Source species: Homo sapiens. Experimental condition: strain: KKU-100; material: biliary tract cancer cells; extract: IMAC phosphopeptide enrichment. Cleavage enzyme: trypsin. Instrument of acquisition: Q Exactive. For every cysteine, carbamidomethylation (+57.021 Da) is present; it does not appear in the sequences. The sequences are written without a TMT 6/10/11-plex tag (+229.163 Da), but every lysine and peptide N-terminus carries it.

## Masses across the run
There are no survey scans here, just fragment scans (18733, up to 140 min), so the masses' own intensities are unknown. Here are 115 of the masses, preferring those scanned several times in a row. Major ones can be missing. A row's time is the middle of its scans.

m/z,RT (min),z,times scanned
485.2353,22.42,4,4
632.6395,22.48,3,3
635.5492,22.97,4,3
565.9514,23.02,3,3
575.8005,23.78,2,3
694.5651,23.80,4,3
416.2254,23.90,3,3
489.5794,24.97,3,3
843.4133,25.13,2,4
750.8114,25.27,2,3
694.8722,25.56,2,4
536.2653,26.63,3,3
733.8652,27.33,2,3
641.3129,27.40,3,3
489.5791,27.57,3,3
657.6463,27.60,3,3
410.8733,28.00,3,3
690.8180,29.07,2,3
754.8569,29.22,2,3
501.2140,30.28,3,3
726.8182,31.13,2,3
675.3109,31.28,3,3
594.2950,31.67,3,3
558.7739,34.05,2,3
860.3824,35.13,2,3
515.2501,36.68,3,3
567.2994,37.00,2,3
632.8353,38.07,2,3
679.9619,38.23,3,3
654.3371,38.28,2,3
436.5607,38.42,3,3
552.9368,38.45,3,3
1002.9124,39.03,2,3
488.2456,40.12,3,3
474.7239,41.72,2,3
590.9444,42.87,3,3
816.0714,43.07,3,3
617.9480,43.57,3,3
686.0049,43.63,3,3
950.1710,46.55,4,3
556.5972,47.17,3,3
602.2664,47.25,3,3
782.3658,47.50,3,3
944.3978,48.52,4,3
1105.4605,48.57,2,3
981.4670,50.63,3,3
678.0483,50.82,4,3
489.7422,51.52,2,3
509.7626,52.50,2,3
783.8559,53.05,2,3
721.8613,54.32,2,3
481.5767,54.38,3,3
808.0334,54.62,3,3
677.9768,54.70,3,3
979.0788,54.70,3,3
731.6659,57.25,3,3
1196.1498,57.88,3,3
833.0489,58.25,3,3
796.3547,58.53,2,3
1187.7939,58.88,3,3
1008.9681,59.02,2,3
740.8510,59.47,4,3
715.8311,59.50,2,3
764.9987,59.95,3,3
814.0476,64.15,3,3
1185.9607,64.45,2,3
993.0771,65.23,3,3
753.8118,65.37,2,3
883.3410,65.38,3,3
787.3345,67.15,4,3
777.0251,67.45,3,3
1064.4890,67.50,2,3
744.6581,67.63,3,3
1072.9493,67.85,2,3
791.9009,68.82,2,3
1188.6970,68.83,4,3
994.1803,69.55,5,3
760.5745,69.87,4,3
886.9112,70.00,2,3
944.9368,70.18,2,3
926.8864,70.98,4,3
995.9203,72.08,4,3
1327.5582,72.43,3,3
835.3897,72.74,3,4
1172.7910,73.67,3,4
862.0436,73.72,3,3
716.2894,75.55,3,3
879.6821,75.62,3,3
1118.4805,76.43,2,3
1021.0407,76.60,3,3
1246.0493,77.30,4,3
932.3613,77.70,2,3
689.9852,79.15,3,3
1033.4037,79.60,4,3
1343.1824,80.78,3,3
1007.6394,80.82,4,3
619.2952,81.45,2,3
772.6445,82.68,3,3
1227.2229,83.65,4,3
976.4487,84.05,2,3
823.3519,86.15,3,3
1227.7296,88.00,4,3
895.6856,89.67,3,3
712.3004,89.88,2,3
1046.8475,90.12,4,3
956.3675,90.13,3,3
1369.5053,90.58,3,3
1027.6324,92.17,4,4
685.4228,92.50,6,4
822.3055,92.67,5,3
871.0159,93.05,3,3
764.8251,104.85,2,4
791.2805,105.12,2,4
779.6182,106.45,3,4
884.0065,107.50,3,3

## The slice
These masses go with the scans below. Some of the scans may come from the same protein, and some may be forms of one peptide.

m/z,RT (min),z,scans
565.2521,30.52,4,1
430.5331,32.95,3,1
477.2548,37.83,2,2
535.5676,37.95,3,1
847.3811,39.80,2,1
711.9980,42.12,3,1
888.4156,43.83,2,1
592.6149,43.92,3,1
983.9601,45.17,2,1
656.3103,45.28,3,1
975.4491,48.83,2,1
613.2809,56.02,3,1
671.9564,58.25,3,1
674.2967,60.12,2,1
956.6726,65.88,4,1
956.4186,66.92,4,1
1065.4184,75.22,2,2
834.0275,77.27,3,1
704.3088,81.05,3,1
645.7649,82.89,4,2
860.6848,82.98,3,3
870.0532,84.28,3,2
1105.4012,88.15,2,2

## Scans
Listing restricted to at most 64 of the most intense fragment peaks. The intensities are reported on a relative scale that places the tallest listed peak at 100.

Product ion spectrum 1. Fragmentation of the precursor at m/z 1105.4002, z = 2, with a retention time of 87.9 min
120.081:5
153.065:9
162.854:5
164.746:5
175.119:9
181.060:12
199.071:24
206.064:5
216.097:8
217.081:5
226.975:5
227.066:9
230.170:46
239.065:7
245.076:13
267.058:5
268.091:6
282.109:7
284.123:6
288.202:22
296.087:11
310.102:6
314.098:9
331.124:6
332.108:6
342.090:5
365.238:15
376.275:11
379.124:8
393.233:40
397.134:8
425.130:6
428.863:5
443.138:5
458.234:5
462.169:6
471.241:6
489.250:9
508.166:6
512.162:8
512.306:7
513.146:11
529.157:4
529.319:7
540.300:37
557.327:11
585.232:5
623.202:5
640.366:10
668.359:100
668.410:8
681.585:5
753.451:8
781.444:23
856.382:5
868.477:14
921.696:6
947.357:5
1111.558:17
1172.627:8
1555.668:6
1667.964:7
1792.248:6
Top candidate: YFQISQDEDES[Phospho]ES[Phospho]ED
Reliability: very strong
Source protein: Ribosomal protein eL22-like (RPL22L1, Q6P5R6)
Peak assignments: 668.359 [b(3)] | 230.170 [cleaved tag] | 393.233 [b(1)] | 540.300 [b(2)] | 781.444 [b(4)] | 1111.558 [b(7)] | 365.238 [a(1)] | 868.477 [b(5)] | 245.076 [y(2)-H2O] | 640.366 [a(3)] | 753.451 [a(4)] | 216.097 [internal SQ] | 512.306 [a(2)] | 331.124 [internal SQD] | 332.108 [y(3)-H3PO4] | 120.081 [immonium F]

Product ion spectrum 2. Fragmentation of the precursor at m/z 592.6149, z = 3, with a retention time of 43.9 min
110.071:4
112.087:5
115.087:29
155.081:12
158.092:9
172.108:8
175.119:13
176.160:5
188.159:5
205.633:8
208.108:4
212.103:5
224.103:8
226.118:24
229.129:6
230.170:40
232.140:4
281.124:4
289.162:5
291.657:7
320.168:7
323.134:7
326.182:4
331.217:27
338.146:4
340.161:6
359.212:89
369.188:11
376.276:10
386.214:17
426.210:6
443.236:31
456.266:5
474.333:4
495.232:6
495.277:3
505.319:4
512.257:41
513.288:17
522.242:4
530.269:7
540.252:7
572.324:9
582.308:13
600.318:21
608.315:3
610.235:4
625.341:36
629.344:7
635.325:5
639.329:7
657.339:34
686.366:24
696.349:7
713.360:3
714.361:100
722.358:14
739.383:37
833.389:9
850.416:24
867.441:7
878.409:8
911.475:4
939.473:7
Top candidate: EPGSGGPQNLS[Phospho]GPGGR
Reliability: very strong
Source protein: Nonsense-mediated mRNA decay factor SMG9 (SMG9, Q9H0W8)
Peak assignments: 714.361 [b(6)] | 359.212 [b(1)] | 512.257 [y(6)-H3PO4] | 230.170 [cleaved tag] | 739.383 [y(8)-H3PO4] | 625.341 [y(7)-H3PO4] | 657.339 [b(5)] | 443.236 [y(5)] | 331.217 [a(1)] | 226.118 [internal PQ] | 686.366 [a(6)] | 600.318 [b(4)] | 513.288 [b(3)] | 386.214 [y(4)] | 582.308 [b(4)-H2O] | 175.119 [y(1)] | 155.081 [internal PG] | 369.188 [y(4)-NH3] | 572.324 [a(4)] | 158.092 [y(1)-NH3] | 939.473 [b(8)] | 696.349 [b(6)-H2O] | 639.329 [b(5)-H2O] | 629.344 [a(5)] | 867.441 [y(9)-H3PO4] | 340.161 [internal PQN] | 426.210 [y(5)-NH3] | 289.162 [y(3)] | 456.266 [b(2)] | 112.087 [immonium R-NH3] | 212.103 [internal GGP] | 232.140 [y(2)] | 911.475 [a(8)] | 610.235 [y(6)] | 495.277 [b(3)-H2O]

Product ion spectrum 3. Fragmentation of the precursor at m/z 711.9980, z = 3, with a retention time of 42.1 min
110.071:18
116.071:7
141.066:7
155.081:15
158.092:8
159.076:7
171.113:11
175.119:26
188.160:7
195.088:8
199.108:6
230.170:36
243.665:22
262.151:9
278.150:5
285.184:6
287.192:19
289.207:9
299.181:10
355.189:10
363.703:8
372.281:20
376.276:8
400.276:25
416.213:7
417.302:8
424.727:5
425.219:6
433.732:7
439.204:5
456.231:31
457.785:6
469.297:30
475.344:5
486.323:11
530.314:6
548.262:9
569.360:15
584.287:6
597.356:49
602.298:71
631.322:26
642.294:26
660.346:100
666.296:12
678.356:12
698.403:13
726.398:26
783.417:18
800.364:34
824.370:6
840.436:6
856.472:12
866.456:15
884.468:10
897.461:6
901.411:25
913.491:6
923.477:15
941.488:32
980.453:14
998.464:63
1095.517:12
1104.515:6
Top candidate: GLS[Phospho]QEGTGPPTSAGEGHSR
Reliability: very strong
Source protein: E3 ubiquitin-protein ligase RNF213 (RNF213, Q63HN8)
Peak assignments: 998.464 [y(10)] | 597.356 [b(4)-H3PO4] | 230.170 [cleaved tag] | 800.364 [y(8)] | 941.488 [b(8)-H3PO4] | 456.231 [y(4)] | 469.297 [b(3)-H3PO4] | 642.294 [y(6)] | 175.119 [y(1)] | 726.398 [b(5)-H3PO4] | 400.276 [b(2)] | 901.411 [y(9)] | 372.281 [a(2)] | 287.192 [b(1)] | 783.417 [b(6)-H3PO4] | 110.071 [immonium H] | 155.081 [internal GP] | 1095.517 [y(11)] | 171.113 [internal PT-CO] | 884.468 [b(7)-H3PO4] | 262.151 [y(2)] | 548.262 [y(11)^2] | 195.088 [internal GH] | 158.092 [y(1)-NH3] | 141.066 [internal GT-H2O] | 159.076 [internal GT] | 824.370 [b(5)] | 199.108 [internal PT] | 439.204 [y(4)-NH3]

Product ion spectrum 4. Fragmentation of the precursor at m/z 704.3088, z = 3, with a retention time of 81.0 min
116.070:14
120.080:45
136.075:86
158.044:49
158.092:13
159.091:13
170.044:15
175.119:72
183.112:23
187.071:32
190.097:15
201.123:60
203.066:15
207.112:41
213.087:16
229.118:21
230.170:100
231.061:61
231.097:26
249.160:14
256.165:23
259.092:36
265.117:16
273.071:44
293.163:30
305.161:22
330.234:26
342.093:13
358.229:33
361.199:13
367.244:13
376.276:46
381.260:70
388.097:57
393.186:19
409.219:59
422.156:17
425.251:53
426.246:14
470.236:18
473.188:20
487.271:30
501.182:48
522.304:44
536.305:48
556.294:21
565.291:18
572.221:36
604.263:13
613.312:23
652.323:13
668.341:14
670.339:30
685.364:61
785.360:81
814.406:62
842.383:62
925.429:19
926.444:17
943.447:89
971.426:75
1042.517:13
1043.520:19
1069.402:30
Top candidate: QES[Phospho]GGDGEVEEYLSFR
Reliability: very strong
Source protein: DNA excision repair protein ERCC-6 (ERCC6, Q03468)
Peak assignments: 230.170 [cleaved tag] | 943.447 [y(7)] | 136.075 [immonium Y] | 785.360 [b(6)-H3PO4] | 971.426 [b(8)-H3PO4] | 175.119 [y(1)] | 842.383 [b(7)-H3PO4] | 814.406 [y(6)] | 685.364 [y(5)] | 201.123 [internal LS] | 409.219 [y(3)] | 120.080 [immonium F] | 522.304 [y(4)] | 259.092 [internal EE] | 358.229 [b(1)] | 187.071 [internal GE] | 487.271 [b(2)] | 1069.402 [b(8)] | 670.339 [b(5)-H3PO4] | 231.097 [internal EE-CO] | 330.234 [a(1)] | 613.312 [b(4)-H3PO4] | 183.112 [internal LS-H2O] | 305.161 [y(2)-NH3] | 229.118 [internal EV] | 556.294 [b(3)-H3PO4] | 422.156 [internal EEY] | 668.341 [y(5)-NH3] | 158.092 [y(1)-NH3] | 1042.517 [y(8)]

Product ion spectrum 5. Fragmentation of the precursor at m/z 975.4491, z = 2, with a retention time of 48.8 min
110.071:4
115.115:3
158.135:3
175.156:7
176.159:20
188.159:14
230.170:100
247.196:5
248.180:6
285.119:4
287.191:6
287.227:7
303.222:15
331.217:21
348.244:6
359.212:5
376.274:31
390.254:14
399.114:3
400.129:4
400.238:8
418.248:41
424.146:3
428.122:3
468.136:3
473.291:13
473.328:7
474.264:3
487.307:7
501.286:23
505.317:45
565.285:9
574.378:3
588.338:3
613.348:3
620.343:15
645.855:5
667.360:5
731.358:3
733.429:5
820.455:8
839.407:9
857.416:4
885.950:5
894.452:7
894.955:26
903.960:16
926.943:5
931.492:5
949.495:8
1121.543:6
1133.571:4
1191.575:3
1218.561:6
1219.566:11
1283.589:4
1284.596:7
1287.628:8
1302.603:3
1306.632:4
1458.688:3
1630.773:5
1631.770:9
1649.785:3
Top candidate: TSM[Oxidation]PS[Phospho]GDESIDEK
Reliability: very strong
Source protein: DNA excision repair protein ERCC-6 (ERCC6, Q03468)
Peak assignments: 230.170 [cleaved tag] | 505.317 [y(2)] | 418.248 [b(2)] | 376.274 [y(1)] | 501.286 [b(3)-CH4SO] | 331.217 [b(1)] | 620.343 [y(3)] | 303.222 [a(1)] | 390.254 [a(2)] | 565.285 [b(3)] | 949.495 [y(6)] | 820.455 [y(5)] | 400.238 [b(2)-H2O] | 1287.628 [y(10)-H3PO4] | 487.307 [y(2)-H2O] | 1121.543 [y(8)] | 931.492 [y(6)-H2O] | 733.429 [y(4)] | 731.358 [b(5)-H3PO4]

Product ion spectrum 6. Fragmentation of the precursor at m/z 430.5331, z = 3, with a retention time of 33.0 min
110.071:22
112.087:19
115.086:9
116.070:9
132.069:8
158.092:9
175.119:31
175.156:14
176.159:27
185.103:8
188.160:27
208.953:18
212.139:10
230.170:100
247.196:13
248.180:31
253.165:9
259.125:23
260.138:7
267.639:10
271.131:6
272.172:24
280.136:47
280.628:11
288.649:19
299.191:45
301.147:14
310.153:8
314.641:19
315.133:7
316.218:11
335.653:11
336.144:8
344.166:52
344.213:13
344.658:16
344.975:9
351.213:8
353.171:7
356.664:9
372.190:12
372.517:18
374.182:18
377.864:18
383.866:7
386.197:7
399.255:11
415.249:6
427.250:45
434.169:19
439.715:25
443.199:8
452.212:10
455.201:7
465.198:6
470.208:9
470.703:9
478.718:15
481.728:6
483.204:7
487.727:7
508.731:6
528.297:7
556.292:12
Top candidate: no peptide assigned

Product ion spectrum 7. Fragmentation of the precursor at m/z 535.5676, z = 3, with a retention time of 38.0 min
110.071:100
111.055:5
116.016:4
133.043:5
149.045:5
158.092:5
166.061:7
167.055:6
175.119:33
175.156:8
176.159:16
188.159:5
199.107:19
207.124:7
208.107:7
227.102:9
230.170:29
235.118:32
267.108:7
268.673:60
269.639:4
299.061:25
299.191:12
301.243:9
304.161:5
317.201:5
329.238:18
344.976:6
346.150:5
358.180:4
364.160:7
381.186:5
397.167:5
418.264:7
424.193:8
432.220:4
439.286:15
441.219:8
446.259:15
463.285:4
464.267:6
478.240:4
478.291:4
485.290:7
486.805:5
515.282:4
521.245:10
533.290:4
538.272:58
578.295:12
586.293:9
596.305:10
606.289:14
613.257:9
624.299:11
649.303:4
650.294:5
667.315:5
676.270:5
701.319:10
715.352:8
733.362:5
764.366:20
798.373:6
Top candidate: S[Phospho]FCHPEPHER
Reliability: very strong
Source protein: Transmembrane protein 94 (TMEM94, Q12767)
Peak assignments: 110.071 [immonium H] | 538.272 [y(4)] | 175.119 [y(1)] | 230.170 [cleaved tag] | 764.366 [y(6)] | 446.259 [b(2)-H3PO4] | 606.289 [b(3)-H3PO4] | 521.245 [y(4)-NH3] | 424.193 [y(3)-NH3] | 441.219 [y(3)] | 364.160 [internal HPE] | 304.161 [y(2)] | 133.043 [immonium C(cam)] | 676.270 [a(3)] | 397.167 [b(1)] | 650.294 [y(5)-NH3] | 667.315 [y(5)] | 346.150 [internal HPE-H2O] | 158.092 [y(1)-NH3] | 649.303 [y(5)-H2O] | 269.639 [y(4)^2]

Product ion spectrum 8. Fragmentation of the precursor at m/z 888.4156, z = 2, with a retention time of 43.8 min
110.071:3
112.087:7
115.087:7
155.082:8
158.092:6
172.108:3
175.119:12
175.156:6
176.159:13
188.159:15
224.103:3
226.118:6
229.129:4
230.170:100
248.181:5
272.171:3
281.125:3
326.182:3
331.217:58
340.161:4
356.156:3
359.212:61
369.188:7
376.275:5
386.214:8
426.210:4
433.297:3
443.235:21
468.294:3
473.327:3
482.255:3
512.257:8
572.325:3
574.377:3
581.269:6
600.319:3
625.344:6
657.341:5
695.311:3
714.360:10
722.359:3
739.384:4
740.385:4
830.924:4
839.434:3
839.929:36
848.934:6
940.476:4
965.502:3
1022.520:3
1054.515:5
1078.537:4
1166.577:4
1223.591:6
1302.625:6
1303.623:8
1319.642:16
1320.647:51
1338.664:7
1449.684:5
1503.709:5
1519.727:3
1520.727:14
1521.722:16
The same neutral mass as scan 2, in a different charge state and at about the same time. The peaks in common include that scan's b(1), b(4), b(5), b(6), y(1), y(4) and y(5).
Top candidate: EPGSGGPQNLS[Phospho]GPGGR
Reliability: very strong
Source protein: Nonsense-mediated mRNA decay factor SMG9 (SMG9, Q9H0W8)
Peak assignments: 230.170 [cleaved tag] | 359.212 [b(1)] | 331.217 [a(1)] | 443.235 [y(5)] | 1319.642 [y(15)-H3PO4] | 175.119 [y(1)] | 714.360 [b(6)] | 386.214 [y(4)] | 512.257 [y(6)-H3PO4] | 369.188 [y(4)-NH3] | 112.087 [immonium R-NH3] | 625.344 [y(7)-H3PO4] | 158.092 [y(1)-NH3] | 657.341 [b(5)] | 340.161 [internal PQN] | 426.210 [y(5)-NH3] | 739.384 [y(8)-H3PO4] | 1078.537 [y(12)-H3PO4] | 600.319 [b(4)] | 572.325 [a(4)] | 356.156 [internal PGSGG] | 839.434 [prec-H3PO4^2]

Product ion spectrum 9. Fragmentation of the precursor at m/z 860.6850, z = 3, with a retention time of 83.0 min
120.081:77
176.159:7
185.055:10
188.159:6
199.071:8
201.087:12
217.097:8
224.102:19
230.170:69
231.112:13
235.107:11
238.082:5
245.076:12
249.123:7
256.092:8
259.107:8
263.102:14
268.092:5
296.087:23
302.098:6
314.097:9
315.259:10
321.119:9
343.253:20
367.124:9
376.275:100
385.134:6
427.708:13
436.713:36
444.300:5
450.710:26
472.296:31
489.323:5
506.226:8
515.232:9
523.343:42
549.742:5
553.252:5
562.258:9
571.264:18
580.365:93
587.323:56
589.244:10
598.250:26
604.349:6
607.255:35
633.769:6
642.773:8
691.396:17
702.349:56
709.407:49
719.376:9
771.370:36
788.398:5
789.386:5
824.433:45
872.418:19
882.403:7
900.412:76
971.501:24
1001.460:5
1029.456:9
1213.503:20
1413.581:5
Top candidate: LEDDS[Phospho]EES[Phospho]DAEFDEGFK
Reliability: very strong
Source protein: DNA excision repair protein ERCC-6 (ERCC6, Q03468)
Peak assignments: 376.275 [y(1)] | 580.365 [y(3)] | 120.081 [immonium F] | 900.412 [b(6)-H3PO4] | 230.170 [cleaved tag] | 702.349 [b(4)] | 587.323 [b(3)] | 709.407 [y(4)] | 824.433 [y(5)] | 523.343 [y(2)] | 771.370 [b(5)-H3PO4] | 472.296 [b(2)] | 971.501 [y(6)] | 343.253 [b(1)] | 691.396 [y(4)-H2O] | 263.102 [internal FD] | 245.076 [internal ED] | 201.087 [internal AE] | 235.107 [internal FD-CO] | 315.259 [a(1)] | 1029.456 [b(7)-H3PO4] | 302.098 [internal DEG] | 444.300 [a(2)]

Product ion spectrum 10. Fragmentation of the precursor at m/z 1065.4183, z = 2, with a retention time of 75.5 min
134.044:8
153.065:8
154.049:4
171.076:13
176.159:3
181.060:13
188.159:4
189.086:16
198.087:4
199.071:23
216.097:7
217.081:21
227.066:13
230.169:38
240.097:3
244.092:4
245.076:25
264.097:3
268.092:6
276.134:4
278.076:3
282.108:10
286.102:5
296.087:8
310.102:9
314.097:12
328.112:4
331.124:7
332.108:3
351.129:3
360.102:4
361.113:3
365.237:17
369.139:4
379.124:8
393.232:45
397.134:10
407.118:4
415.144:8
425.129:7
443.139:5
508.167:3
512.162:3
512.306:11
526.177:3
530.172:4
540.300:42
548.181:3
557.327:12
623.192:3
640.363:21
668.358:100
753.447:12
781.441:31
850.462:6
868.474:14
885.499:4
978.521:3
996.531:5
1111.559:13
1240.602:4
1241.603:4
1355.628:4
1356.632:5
Relative to scan 1, this peptide measures about 79.96 Da lighter. The peaks in common include scan 1's b(1), b(2), b(3), b(4), b(5) and b(7).
Top candidate: YFQISQDEDES[Phospho]ESED
Reliability: moderate
Alternatives: YFQISQDEDESES[Phospho]ED - very weak
The site of the modification is ambiguous.
Source protein: Ribosomal protein eL22-like (RPL22L1, Q6P5R6)
Peak assignments (best match): 668.358 [b(3)] | 393.232 [b(1)] | 540.300 [b(2)] | 230.169 [cleaved tag] | 781.441 [b(4)] | 245.076 [y(2)-H2O] | 199.071 [internal ES-H2O] | 217.081 [internal ES] | 640.363 [a(3)] | 365.237 [a(1)] | 189.086 [internal ES-CO] | 868.474 [b(5)] | 1111.559 [b(7)] | 753.447 [a(4)] | 512.306 [a(2)] | 134.044 [y(1)] | 216.097 [internal SQ] | 331.124 [internal SQD] | 850.462 [b(5)-H2O] | 1356.632 [b(9) M+1] | 996.531 [b(6)] | 1355.628 [b(9)] | 360.102 [internal DED] | 276.134 [internal FQ] | 198.087 [internal SQ-H2O] | 1241.603 [b(8) M+1] | 244.092 [internal QD] | 1240.602 [b(8)] | 978.521 [b(6)-H2O] | 548.181 [y(5)-H3PO4] | 332.108 [y(3)-H2O]

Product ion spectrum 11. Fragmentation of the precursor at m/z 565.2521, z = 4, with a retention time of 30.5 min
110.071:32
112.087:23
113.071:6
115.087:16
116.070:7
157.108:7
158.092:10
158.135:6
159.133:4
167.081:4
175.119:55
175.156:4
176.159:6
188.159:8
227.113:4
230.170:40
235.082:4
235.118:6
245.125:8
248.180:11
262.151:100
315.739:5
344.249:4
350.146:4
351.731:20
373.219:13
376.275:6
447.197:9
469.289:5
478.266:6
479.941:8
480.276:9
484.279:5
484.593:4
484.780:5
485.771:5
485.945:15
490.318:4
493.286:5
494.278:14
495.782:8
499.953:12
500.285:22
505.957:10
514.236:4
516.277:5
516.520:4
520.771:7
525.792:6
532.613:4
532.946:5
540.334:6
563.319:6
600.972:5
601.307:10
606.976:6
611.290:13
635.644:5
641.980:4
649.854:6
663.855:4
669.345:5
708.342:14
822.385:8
Top candidate: KDS[Phospho]S[Phospho]DRENPPHDSR
Reliability: strong
Source protein: Protein Jade-3 (JADE3, Q92613)
Peak assignments: 262.151 [y(2)] | 175.119 [y(1)] | 230.170 [cleaved tag] | 110.071 [immonium H] | 112.087 [immonium R-NH3] | 351.731 [b(2)^2] | 708.342 [y(6)] | 611.290 [y(5)] | 158.092 [y(1)-NH3] | 447.197 [internal PPHD] | 822.385 [y(7)] | 245.125 [y(2)-NH3] | 157.108 [y(1)-H2O] | 350.146 [internal PHD] | 514.236 [y(4)]

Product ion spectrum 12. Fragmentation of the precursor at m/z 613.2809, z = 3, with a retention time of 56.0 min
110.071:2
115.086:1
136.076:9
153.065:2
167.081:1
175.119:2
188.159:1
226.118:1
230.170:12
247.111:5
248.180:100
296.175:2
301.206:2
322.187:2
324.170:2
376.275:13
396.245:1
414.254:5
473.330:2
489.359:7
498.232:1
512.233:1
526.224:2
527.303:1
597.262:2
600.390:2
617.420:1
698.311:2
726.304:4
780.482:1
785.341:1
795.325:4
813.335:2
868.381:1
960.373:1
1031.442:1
Top candidate: T[Phospho]TWM[Oxidation]VSSCEVRR with an M+1 precursor
Reliability: very weak
Alternatives: TT[Phospho]WM[Oxidation]VSSCEVRR with an M+1 precursor - very weak
The site of the modification is ambiguous.
Source protein: Neuralized-like protein 4 (NEURL4, Q96JN8), if the peptide is right
Peak assignments (best match): 230.170 [cleaved tag] | 414.254 [b(2)-H3PO4] | 175.119 [y(1)] | 698.311 [b(3)] | 512.233 [b(2)] | 1031.442 [b(6)]

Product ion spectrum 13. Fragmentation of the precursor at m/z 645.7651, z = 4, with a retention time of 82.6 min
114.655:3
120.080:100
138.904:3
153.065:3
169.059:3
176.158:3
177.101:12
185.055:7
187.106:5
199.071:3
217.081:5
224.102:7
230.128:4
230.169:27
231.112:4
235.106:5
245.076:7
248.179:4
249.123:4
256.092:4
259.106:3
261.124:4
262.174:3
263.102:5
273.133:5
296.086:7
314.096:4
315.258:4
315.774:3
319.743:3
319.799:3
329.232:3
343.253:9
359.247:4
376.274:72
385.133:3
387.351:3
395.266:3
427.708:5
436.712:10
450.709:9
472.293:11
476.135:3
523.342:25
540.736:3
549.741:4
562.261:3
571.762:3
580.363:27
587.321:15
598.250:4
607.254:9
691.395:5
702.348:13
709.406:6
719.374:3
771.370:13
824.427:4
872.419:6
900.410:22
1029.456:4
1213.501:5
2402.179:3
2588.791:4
The same neutral mass as scan 9, in a different charge state and at about the same time. The peaks in common include that scan's b(2), b(3), b(4), y(1), y(2), y(3), y(4) and y(5).
Top candidate: LEDDS[Phospho]EES[Phospho]DAEFDEGFK
Reliability: very strong
Source protein: DNA excision repair protein ERCC-6 (ERCC6, Q03468)
Peak assignments: 120.080 [immonium F] | 376.274 [y(1)] | 230.169 [cleaved tag] | 580.363 [y(3)] | 523.342 [y(2)] | 900.410 [b(6)-H3PO4] | 587.321 [b(3)] | 702.348 [b(4)] | 771.370 [b(5)-H3PO4] | 472.293 [b(2)] | 343.253 [b(1)] | 245.076 [internal ED] | 709.406 [y(4)] | 263.102 [internal FD] | 217.081 [internal ED-CO] | 691.395 [y(4)-H2O] | 235.106 [internal FD-CO] | 359.247 [y(1)-NH3] | 824.427 [y(5)] | 1029.456 [b(7)-H3PO4] | 315.258 [a(1)] | 262.174 [y(2)^2]

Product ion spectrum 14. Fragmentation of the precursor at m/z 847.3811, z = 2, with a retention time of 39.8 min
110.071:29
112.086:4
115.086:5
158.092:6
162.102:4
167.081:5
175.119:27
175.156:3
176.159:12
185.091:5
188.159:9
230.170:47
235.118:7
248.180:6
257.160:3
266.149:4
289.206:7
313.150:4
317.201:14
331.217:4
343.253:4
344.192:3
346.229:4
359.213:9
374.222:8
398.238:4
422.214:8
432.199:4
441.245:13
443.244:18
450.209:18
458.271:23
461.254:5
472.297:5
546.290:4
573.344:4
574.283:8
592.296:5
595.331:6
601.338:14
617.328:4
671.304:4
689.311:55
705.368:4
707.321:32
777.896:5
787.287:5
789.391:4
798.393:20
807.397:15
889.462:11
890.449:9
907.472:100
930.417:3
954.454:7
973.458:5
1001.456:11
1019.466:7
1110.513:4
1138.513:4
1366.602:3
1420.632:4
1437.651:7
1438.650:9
Top candidate: SGS[Phospho]MDPSGAHPSVR
Reliability: very strong
Source protein: KH domain-containing, RNA-binding, signal transduction-associated protein 1 (KHDRBS1, Q07666)
Peak assignments: 907.472 [y(9)] | 689.311 [b(5)-H3PO4] | 230.170 [cleaved tag] | 110.071 [immonium H] | 175.119 [y(1)] | 458.271 [y(4)] | 798.393 [prec-H3PO4^2] | 450.209 [internal PSGAH] | 443.244 [b(3)-H3PO4] | 317.201 [b(1)] | 441.245 [y(4)-NH3] | 1001.456 [b(9)-H3PO4] | 889.462 [y(9)-H2O] | 890.449 [y(9)-NH3] | 374.222 [b(2)] | 574.283 [b(4)-H3PO4] | 289.206 [a(1)] | 235.118 [internal HP] | 158.092 [y(1)-NH3] | 595.331 [y(5)] | 167.081 [internal PS-H2O] | 185.091 [internal PS] | 787.287 [b(5)] | 112.086 [immonium R-NH3] | 313.150 [internal PSGA] | 1138.513 [b(10)-H3PO4] | 346.229 [a(2)] | 930.417 [b(8)-H3PO4] | 344.192 [y(3)-NH3] | 257.160 [y(2)-NH3]

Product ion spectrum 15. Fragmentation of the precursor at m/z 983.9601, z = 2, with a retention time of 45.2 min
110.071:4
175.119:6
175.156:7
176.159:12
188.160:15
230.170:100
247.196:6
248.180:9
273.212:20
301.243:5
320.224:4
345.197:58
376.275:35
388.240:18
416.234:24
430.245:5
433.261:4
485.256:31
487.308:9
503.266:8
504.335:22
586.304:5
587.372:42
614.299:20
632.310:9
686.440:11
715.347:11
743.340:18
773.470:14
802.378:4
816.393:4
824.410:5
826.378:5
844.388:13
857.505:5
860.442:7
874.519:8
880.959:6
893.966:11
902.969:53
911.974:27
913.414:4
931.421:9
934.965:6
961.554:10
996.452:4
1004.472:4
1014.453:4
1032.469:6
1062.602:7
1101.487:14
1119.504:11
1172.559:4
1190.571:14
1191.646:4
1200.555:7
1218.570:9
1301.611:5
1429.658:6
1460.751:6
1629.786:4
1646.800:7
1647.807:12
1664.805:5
Top candidate: DASEET[Phospho]STSVM[Oxidation]QK
Reliability: weak
Alternatives: DASEETS[Phospho]TSVM[Oxidation]QK - very weak; DASEETSTS[Phospho]VM[Oxidation]QK - very weak; DASEETST[Phospho]SVM[Oxidation]QK - very weak
The site of the modification is ambiguous.
Source protein: Nonsense-mediated mRNA decay factor SMG9 (SMG9, Q9H0W8)
Peak assignments (best match): 230.170 [cleaved tag] | 345.197 [b(1)] | 587.372 [y(3)-CH4SO] | 376.275 [y(1)] | 485.256 [b(3)-H2O] | 416.234 [b(2)] | 504.335 [y(2)] | 614.299 [b(4)-H2O] | 388.240 [a(2)] | 743.340 [b(5)-H2O] | 773.470 [y(5)-CH4SO] | 844.388 [b(6)-H3PO4] | 1119.504 [b(9)-H3PO4] | 686.440 [y(4)-CH4SO] | 961.554 [y(7)-CH4SO] | 487.308 [y(2)-NH3] | 1218.570 [b(10)-H3PO4] | 931.421 [b(7)-H3PO4] | 632.310 [b(4)] | 503.266 [b(3)] | 874.519 [y(6)-CH4SO] | 934.965 [prec-H3PO4^2] | 1032.469 [b(8)-H3PO4]

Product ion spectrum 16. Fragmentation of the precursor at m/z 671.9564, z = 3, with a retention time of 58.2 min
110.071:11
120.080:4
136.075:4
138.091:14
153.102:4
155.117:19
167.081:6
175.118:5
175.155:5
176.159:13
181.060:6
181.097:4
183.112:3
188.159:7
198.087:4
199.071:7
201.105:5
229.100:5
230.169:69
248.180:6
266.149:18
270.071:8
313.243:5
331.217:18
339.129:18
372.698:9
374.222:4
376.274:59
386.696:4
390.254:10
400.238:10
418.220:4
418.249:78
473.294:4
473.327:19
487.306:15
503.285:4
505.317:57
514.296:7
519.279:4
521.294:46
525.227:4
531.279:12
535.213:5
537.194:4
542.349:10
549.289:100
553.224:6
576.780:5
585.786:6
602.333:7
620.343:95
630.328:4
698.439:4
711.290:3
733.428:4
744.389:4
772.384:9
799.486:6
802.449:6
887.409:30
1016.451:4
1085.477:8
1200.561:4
Relative to scan 5, this peptide measures about 63.96 Da heavier. Recurring here: that scan's b(1), b(2), y(1), y(2), y(3) and y(4).
Top candidate: TSMPS[Phospho]GDES[Phospho]IDEK
Reliability: very strong
Source protein: DNA excision repair protein ERCC-6 (ERCC6, Q03468)
Peak assignments: 549.289 [b(3)] | 620.343 [y(3)] | 418.249 [b(2)] | 230.169 [cleaved tag] | 376.274 [y(1)] | 505.317 [y(2)] | 521.294 [a(3)] | 887.409 [b(7)-H3PO4] | 331.217 [b(1)] | 487.306 [y(2)-H2O] | 531.279 [b(3)-H2O] | 390.254 [a(2)] | 400.238 [b(2)-H2O] | 772.384 [b(6)-H3PO4] | 602.333 [y(3)-H2O] | 802.449 [y(5)-H3PO4] | 229.100 [internal MP] | 201.105 [internal MP-CO] | 733.428 [y(4)] | 1016.451 [b(8)-H3PO4]

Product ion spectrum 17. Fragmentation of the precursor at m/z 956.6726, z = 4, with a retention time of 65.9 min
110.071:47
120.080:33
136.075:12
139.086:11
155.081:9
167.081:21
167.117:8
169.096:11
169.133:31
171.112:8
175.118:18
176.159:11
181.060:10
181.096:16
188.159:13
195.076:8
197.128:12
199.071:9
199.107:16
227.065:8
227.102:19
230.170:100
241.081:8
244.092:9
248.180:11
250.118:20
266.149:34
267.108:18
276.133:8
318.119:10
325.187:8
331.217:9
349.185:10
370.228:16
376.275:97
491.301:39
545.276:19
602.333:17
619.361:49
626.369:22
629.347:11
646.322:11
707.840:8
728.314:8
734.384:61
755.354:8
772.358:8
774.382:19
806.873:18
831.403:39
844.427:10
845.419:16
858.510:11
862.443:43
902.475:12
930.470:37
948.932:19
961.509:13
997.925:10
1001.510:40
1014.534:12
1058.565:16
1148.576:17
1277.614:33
Top candidate: EGETQGVAFEHES[Phospho]PADFQNSQS[Phospho]PVQDQDK with an M+1 precursor
Reliability: moderate
Alternatives: EGETQGVAFEHES[Phospho]PADFQNS[Phospho]QSPVQDQDK with an M+1 precursor - very weak
The site of the modification is ambiguous.
Source protein: RNA-binding protein 6 (RBM6, P78332)
Peak assignments (best match): 230.170 [cleaved tag] | 376.275 [y(1)] | 734.384 [y(4)] | 619.361 [y(3)] | 110.071 [immonium H] | 862.443 [y(5)] | 1001.510 [b(8)] | 831.403 [b(6)] | 491.301 [y(2)] | 930.470 [b(7)] | 120.080 [immonium F] | 1277.614 [b(10)] | 169.133 [internal PV-CO] | 774.382 [b(5)] | 545.276 [b(3)] | 267.108 [internal EH] | 806.873 [b(13)-H3PO4^2] | 602.333 [y(3)-NH3] | 1148.576 [b(9)] | 1058.565 [y(7)] | 845.419 [y(5)-NH3] | 961.509 [y(6)] | 197.128 [internal PV] | 902.475 [a(7)] | 646.322 [b(4)] | 169.096 [internal PA] | 844.427 [y(5)-H2O] | 331.217 [a(1)] | 244.092 [internal QD] | 707.840 [b(11)^2] | 171.112 [internal VA] | 772.358 [b(12)^2] | 276.133 [internal FQ] | 325.187 [internal PVQ]

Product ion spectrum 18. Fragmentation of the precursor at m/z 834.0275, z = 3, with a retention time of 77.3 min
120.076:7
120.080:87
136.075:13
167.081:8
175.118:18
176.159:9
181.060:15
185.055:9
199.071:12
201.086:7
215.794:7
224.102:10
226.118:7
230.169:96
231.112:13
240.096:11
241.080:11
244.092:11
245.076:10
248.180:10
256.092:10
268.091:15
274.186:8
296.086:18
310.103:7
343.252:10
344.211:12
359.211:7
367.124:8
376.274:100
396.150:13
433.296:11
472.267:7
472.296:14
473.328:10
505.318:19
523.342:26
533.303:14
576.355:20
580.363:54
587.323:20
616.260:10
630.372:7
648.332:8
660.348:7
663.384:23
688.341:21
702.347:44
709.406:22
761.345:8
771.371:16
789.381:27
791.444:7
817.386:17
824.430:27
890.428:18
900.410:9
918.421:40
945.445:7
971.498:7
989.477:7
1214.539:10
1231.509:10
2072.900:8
Compared with scan 13, the neutral mass is about 79.97 Da lighter. The peaks in common include scan 13's b(2), b(3), b(4), y(1), y(2), y(3), y(4) and y(5).
Top candidate: LEDDSEES[Phospho]DAEFDEGFK
Reliability: very strong
Source protein: DNA excision repair protein ERCC-6 (ERCC6, Q03468)
Peak assignments: 376.274 [y(1)] | 230.169 [cleaved tag] | 120.080 [immonium F] | 580.363 [y(3)] | 702.347 [b(4)] | 918.421 [b(6)] | 824.430 [y(5)] | 789.381 [b(5)] | 523.342 [y(2)] | 709.406 [y(4)] | 587.323 [b(3)] | 890.428 [a(6)] | 771.371 [b(5)-H2O] | 472.296 [b(2)] | 343.252 [b(1)] | 1231.509 [b(9)-H3PO4] | 245.076 [internal ED] | 900.410 [b(6)-H2O] | 201.086 [internal AE] | 971.498 [y(6)]

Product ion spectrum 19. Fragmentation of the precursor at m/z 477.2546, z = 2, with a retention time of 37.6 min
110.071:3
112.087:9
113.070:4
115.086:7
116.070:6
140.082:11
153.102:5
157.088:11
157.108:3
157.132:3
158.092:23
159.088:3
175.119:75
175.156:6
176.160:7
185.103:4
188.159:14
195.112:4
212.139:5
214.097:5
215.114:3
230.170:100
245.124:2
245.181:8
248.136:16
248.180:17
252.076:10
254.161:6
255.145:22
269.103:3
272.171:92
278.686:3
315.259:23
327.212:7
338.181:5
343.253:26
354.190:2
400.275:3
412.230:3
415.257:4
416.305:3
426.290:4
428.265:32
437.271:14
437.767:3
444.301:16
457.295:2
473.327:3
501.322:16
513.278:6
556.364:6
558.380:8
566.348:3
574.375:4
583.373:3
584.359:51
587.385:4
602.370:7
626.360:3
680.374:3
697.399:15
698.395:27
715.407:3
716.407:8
Top candidate: unidentified

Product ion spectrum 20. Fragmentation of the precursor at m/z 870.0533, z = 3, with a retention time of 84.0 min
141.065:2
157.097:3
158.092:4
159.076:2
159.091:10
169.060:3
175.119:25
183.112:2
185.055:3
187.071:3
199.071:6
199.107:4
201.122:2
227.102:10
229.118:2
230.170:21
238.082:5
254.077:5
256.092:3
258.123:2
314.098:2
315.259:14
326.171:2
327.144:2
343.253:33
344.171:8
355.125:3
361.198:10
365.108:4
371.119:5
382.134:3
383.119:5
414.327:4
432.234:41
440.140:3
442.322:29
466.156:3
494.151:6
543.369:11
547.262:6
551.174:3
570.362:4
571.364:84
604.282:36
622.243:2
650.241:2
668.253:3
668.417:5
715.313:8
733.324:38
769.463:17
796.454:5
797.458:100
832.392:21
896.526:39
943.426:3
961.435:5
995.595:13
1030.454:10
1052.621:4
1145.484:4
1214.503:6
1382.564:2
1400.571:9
Top candidate: no confident match

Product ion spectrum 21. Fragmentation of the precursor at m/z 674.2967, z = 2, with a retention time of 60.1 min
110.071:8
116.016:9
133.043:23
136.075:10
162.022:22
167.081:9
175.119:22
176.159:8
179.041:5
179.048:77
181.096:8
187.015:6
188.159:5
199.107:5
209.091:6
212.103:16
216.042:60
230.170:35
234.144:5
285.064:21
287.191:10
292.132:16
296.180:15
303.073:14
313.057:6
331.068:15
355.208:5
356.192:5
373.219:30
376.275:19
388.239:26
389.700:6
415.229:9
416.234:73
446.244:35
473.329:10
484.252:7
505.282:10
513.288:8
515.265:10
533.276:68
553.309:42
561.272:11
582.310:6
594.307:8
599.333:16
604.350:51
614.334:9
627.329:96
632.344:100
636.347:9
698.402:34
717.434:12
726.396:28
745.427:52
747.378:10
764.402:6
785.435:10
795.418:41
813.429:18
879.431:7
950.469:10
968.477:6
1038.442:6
Top candidate: GEPNVSY[Phospho]IC
Reliability: moderate
Alternatives: GEPNVS[Phospho]YIC - very weak
The site of the modification is ambiguous.
Source protein: Glycogen synthase kinase-3 beta (GSK3B, P49841) (or a close relative)
Peak assignments (best match): 627.329 [b(4)] | 179.048 [y(1)] | 416.234 [b(2)] | 216.042 [immonium Y(ph)] | 795.418 [b(6)-H2O] | 230.170 [cleaved tag] | 698.402 [a(5)] | 726.396 [b(5)] | 388.239 [a(2)] | 133.043 [immonium C(cam)] | 813.429 [b(6)] | 292.132 [y(2)] | 599.333 [a(4)] | 287.191 [b(1)] | 136.075 [immonium Y] | 785.435 [a(6)] | 513.288 [b(3)] | 1038.442 [b(7)-H2O]

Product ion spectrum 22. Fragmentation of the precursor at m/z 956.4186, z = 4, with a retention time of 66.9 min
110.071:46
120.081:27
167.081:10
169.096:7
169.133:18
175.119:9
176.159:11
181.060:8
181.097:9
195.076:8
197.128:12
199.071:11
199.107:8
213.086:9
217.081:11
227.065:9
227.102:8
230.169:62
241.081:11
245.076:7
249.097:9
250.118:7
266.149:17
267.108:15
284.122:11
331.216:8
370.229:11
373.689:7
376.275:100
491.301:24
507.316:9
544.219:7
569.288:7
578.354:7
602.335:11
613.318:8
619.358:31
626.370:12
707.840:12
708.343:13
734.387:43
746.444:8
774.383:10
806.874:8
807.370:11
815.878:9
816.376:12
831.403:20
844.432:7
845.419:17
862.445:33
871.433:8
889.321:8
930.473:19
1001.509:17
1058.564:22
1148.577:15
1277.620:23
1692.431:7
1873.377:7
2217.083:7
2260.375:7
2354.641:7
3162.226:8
Top candidate: EGETQGVAFEHES[Phospho]PADFQNSQS[Phospho]PVQDQDK
Reliability: moderate
Alternatives: EGETQGVAFEHES[Phospho]PADFQNS[Phospho]QSPVQDQDK - very weak; EGETQGVAFEHESPADFQNS[Phospho]QS[Phospho]PVQDQDK - very weak
The site of the modification is ambiguous.
Source protein: RNA-binding protein 6 (RBM6, P78332)
Peak assignments (best match): 376.275 [y(1)] | 230.169 [cleaved tag] | 110.071 [immonium H] | 734.387 [y(4)] | 862.445 [y(5)] | 619.358 [y(3)] | 120.081 [immonium F] | 491.301 [y(2)] | 1277.620 [b(10)] | 1058.564 [y(7)] | 831.403 [b(6)] | 930.473 [b(7)] | 169.133 [internal PV-CO] | 1001.509 [b(8)] | 845.419 [y(5)-NH3] | 267.108 [internal EH] | 1148.577 [b(9)] | 708.343 [b(11)^2 M+1] | 707.840 [b(11)^2] | 197.128 [internal PV] | 807.370 [b(13)-H3PO4^2 M+1] | 602.335 [y(3)-NH3] | 284.122 [internal PAD] | 774.383 [b(5)] | 249.097 [internal EH-H2O] | 331.216 [a(1)] | 806.874 [b(13)-H3PO4^2] | 844.432 [y(5)-H2O] | 169.096 [internal PA]

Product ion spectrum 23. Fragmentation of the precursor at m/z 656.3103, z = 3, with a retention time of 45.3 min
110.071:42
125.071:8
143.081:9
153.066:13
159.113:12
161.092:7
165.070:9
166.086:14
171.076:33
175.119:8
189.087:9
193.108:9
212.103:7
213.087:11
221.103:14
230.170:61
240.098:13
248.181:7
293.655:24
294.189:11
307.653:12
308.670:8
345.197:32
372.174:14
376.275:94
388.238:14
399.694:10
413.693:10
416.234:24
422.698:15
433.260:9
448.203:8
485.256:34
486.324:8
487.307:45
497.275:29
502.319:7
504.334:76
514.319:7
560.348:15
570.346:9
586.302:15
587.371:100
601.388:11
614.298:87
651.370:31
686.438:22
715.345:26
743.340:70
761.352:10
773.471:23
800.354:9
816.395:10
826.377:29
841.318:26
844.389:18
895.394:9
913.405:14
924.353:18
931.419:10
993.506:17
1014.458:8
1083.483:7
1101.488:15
Top candidate: DAS[Phospho]EETSTSVM[Oxidation]QK
Reliability: very strong
Source protein: Nonsense-mediated mRNA decay factor SMG9 (SMG9, Q9H0W8)
Peak assignments: 587.371 [y(3)-CH4SO] | 376.275 [y(1)] | 614.298 [b(4)-H3PO4] | 504.334 [y(2)] | 743.340 [b(5)-H3PO4] | 230.170 [cleaved tag] | 487.307 [y(2)-NH3] | 485.256 [b(3)-H3PO4] | 171.076 [internal TS-H2O] | 345.197 [b(1)] | 651.370 [y(3)] | 841.318 [b(5)] | 416.234 [b(2)] | 773.471 [y(5)-CH4SO] | 686.438 [y(4)-CH4SO] | 924.353 [b(6)-H2O] | 844.389 [b(6)-H3PO4] | 388.238 [a(2)] | 931.419 [b(7)-H3PO4] | 189.087 [internal TS] | 486.324 [y(2)-H2O] | 161.092 [internal TS-CO]

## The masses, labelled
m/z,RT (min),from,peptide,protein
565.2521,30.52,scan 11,KDS[Phospho]S[Phospho]DRENPPHDSR,JADE3
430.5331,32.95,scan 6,not assigned,-
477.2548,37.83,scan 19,not assigned,-
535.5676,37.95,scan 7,S[Phospho]FCHPEPHER,TMEM94
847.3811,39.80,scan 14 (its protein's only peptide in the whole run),SGS[Phospho]MDPSGAHPSVR,KHDRBS1 (rests on one peptide)
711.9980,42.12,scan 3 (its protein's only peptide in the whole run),GLS[Phospho]QEGTGPPTSAGEGHSR,RNF213 (rests on one peptide)
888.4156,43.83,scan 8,EPGSGGPQNLS[Phospho]GPGGR,SMG9
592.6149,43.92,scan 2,EPGSGGPQNLS[Phospho]GPGGR,SMG9
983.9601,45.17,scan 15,DASEET[Phospho]STSVM[Oxidation]QK (site uncertain),SMG9
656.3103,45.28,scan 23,DAS[Phospho]EETSTSVM[Oxidation]QK,SMG9
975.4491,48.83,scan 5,TSM[Oxidation]PS[Phospho]GDESIDEK,ERCC6
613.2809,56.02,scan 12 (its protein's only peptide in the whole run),T[Phospho]TWM[Oxidation]VSSCEVRR with an M+1 precursor (only a guess),"NEURL4, if the peptide is right (rests on one peptide)"
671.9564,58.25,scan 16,TSMPS[Phospho]GDES[Phospho]IDEK,ERCC6
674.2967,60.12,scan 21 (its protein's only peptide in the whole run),GEPNVSY[Phospho]IC (site uncertain),GSK3B (or a close relative) (rests on one peptide)
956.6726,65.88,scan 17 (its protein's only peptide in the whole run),EGETQGVAFEHES[Phospho]PADFQNSQS[Phospho]PVQDQDK with an M+1 precursor (site uncertain),RBM6 (rests on one peptide)
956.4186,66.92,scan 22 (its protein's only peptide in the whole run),EGETQGVAFEHES[Phospho]PADFQNSQS[Phospho]PVQDQDK (site uncertain),RBM6 (rests on one peptide)
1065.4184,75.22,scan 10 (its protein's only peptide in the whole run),YFQISQDEDES[Phospho]ESED (site uncertain),RPL22L1 (rests on one peptide)
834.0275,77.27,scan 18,LEDDSEES[Phospho]DAEFDEGFK,ERCC6
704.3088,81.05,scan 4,QES[Phospho]GGDGEVEEYLSFR,ERCC6
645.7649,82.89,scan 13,LEDDS[Phospho]EES[Phospho]DAEFDEGFK,ERCC6
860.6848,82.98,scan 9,LEDDS[Phospho]EES[Phospho]DAEFDEGFK,ERCC6
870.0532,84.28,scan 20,not assigned,-
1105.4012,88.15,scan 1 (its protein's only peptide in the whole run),YFQISQDEDES[Phospho]ES[Phospho]ED,RPL22L1 (rests on one peptide)

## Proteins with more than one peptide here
- Scans 2, 8, 15 and 23: 2 peptides of Nonsense-mediated mRNA decay factor SMG9 (SMG9, Q9H0W8). These scans cover residues 22-37 and 51-63 of its 520 residues.
- Scans 4, 5, 9, 13, 16 and 18: 3 peptides of DNA excision repair protein ERCC-6 (ERCC6, Q03468). These scans cover residues 33-48, 482-498 and 1138-1150 of its 1493 residues.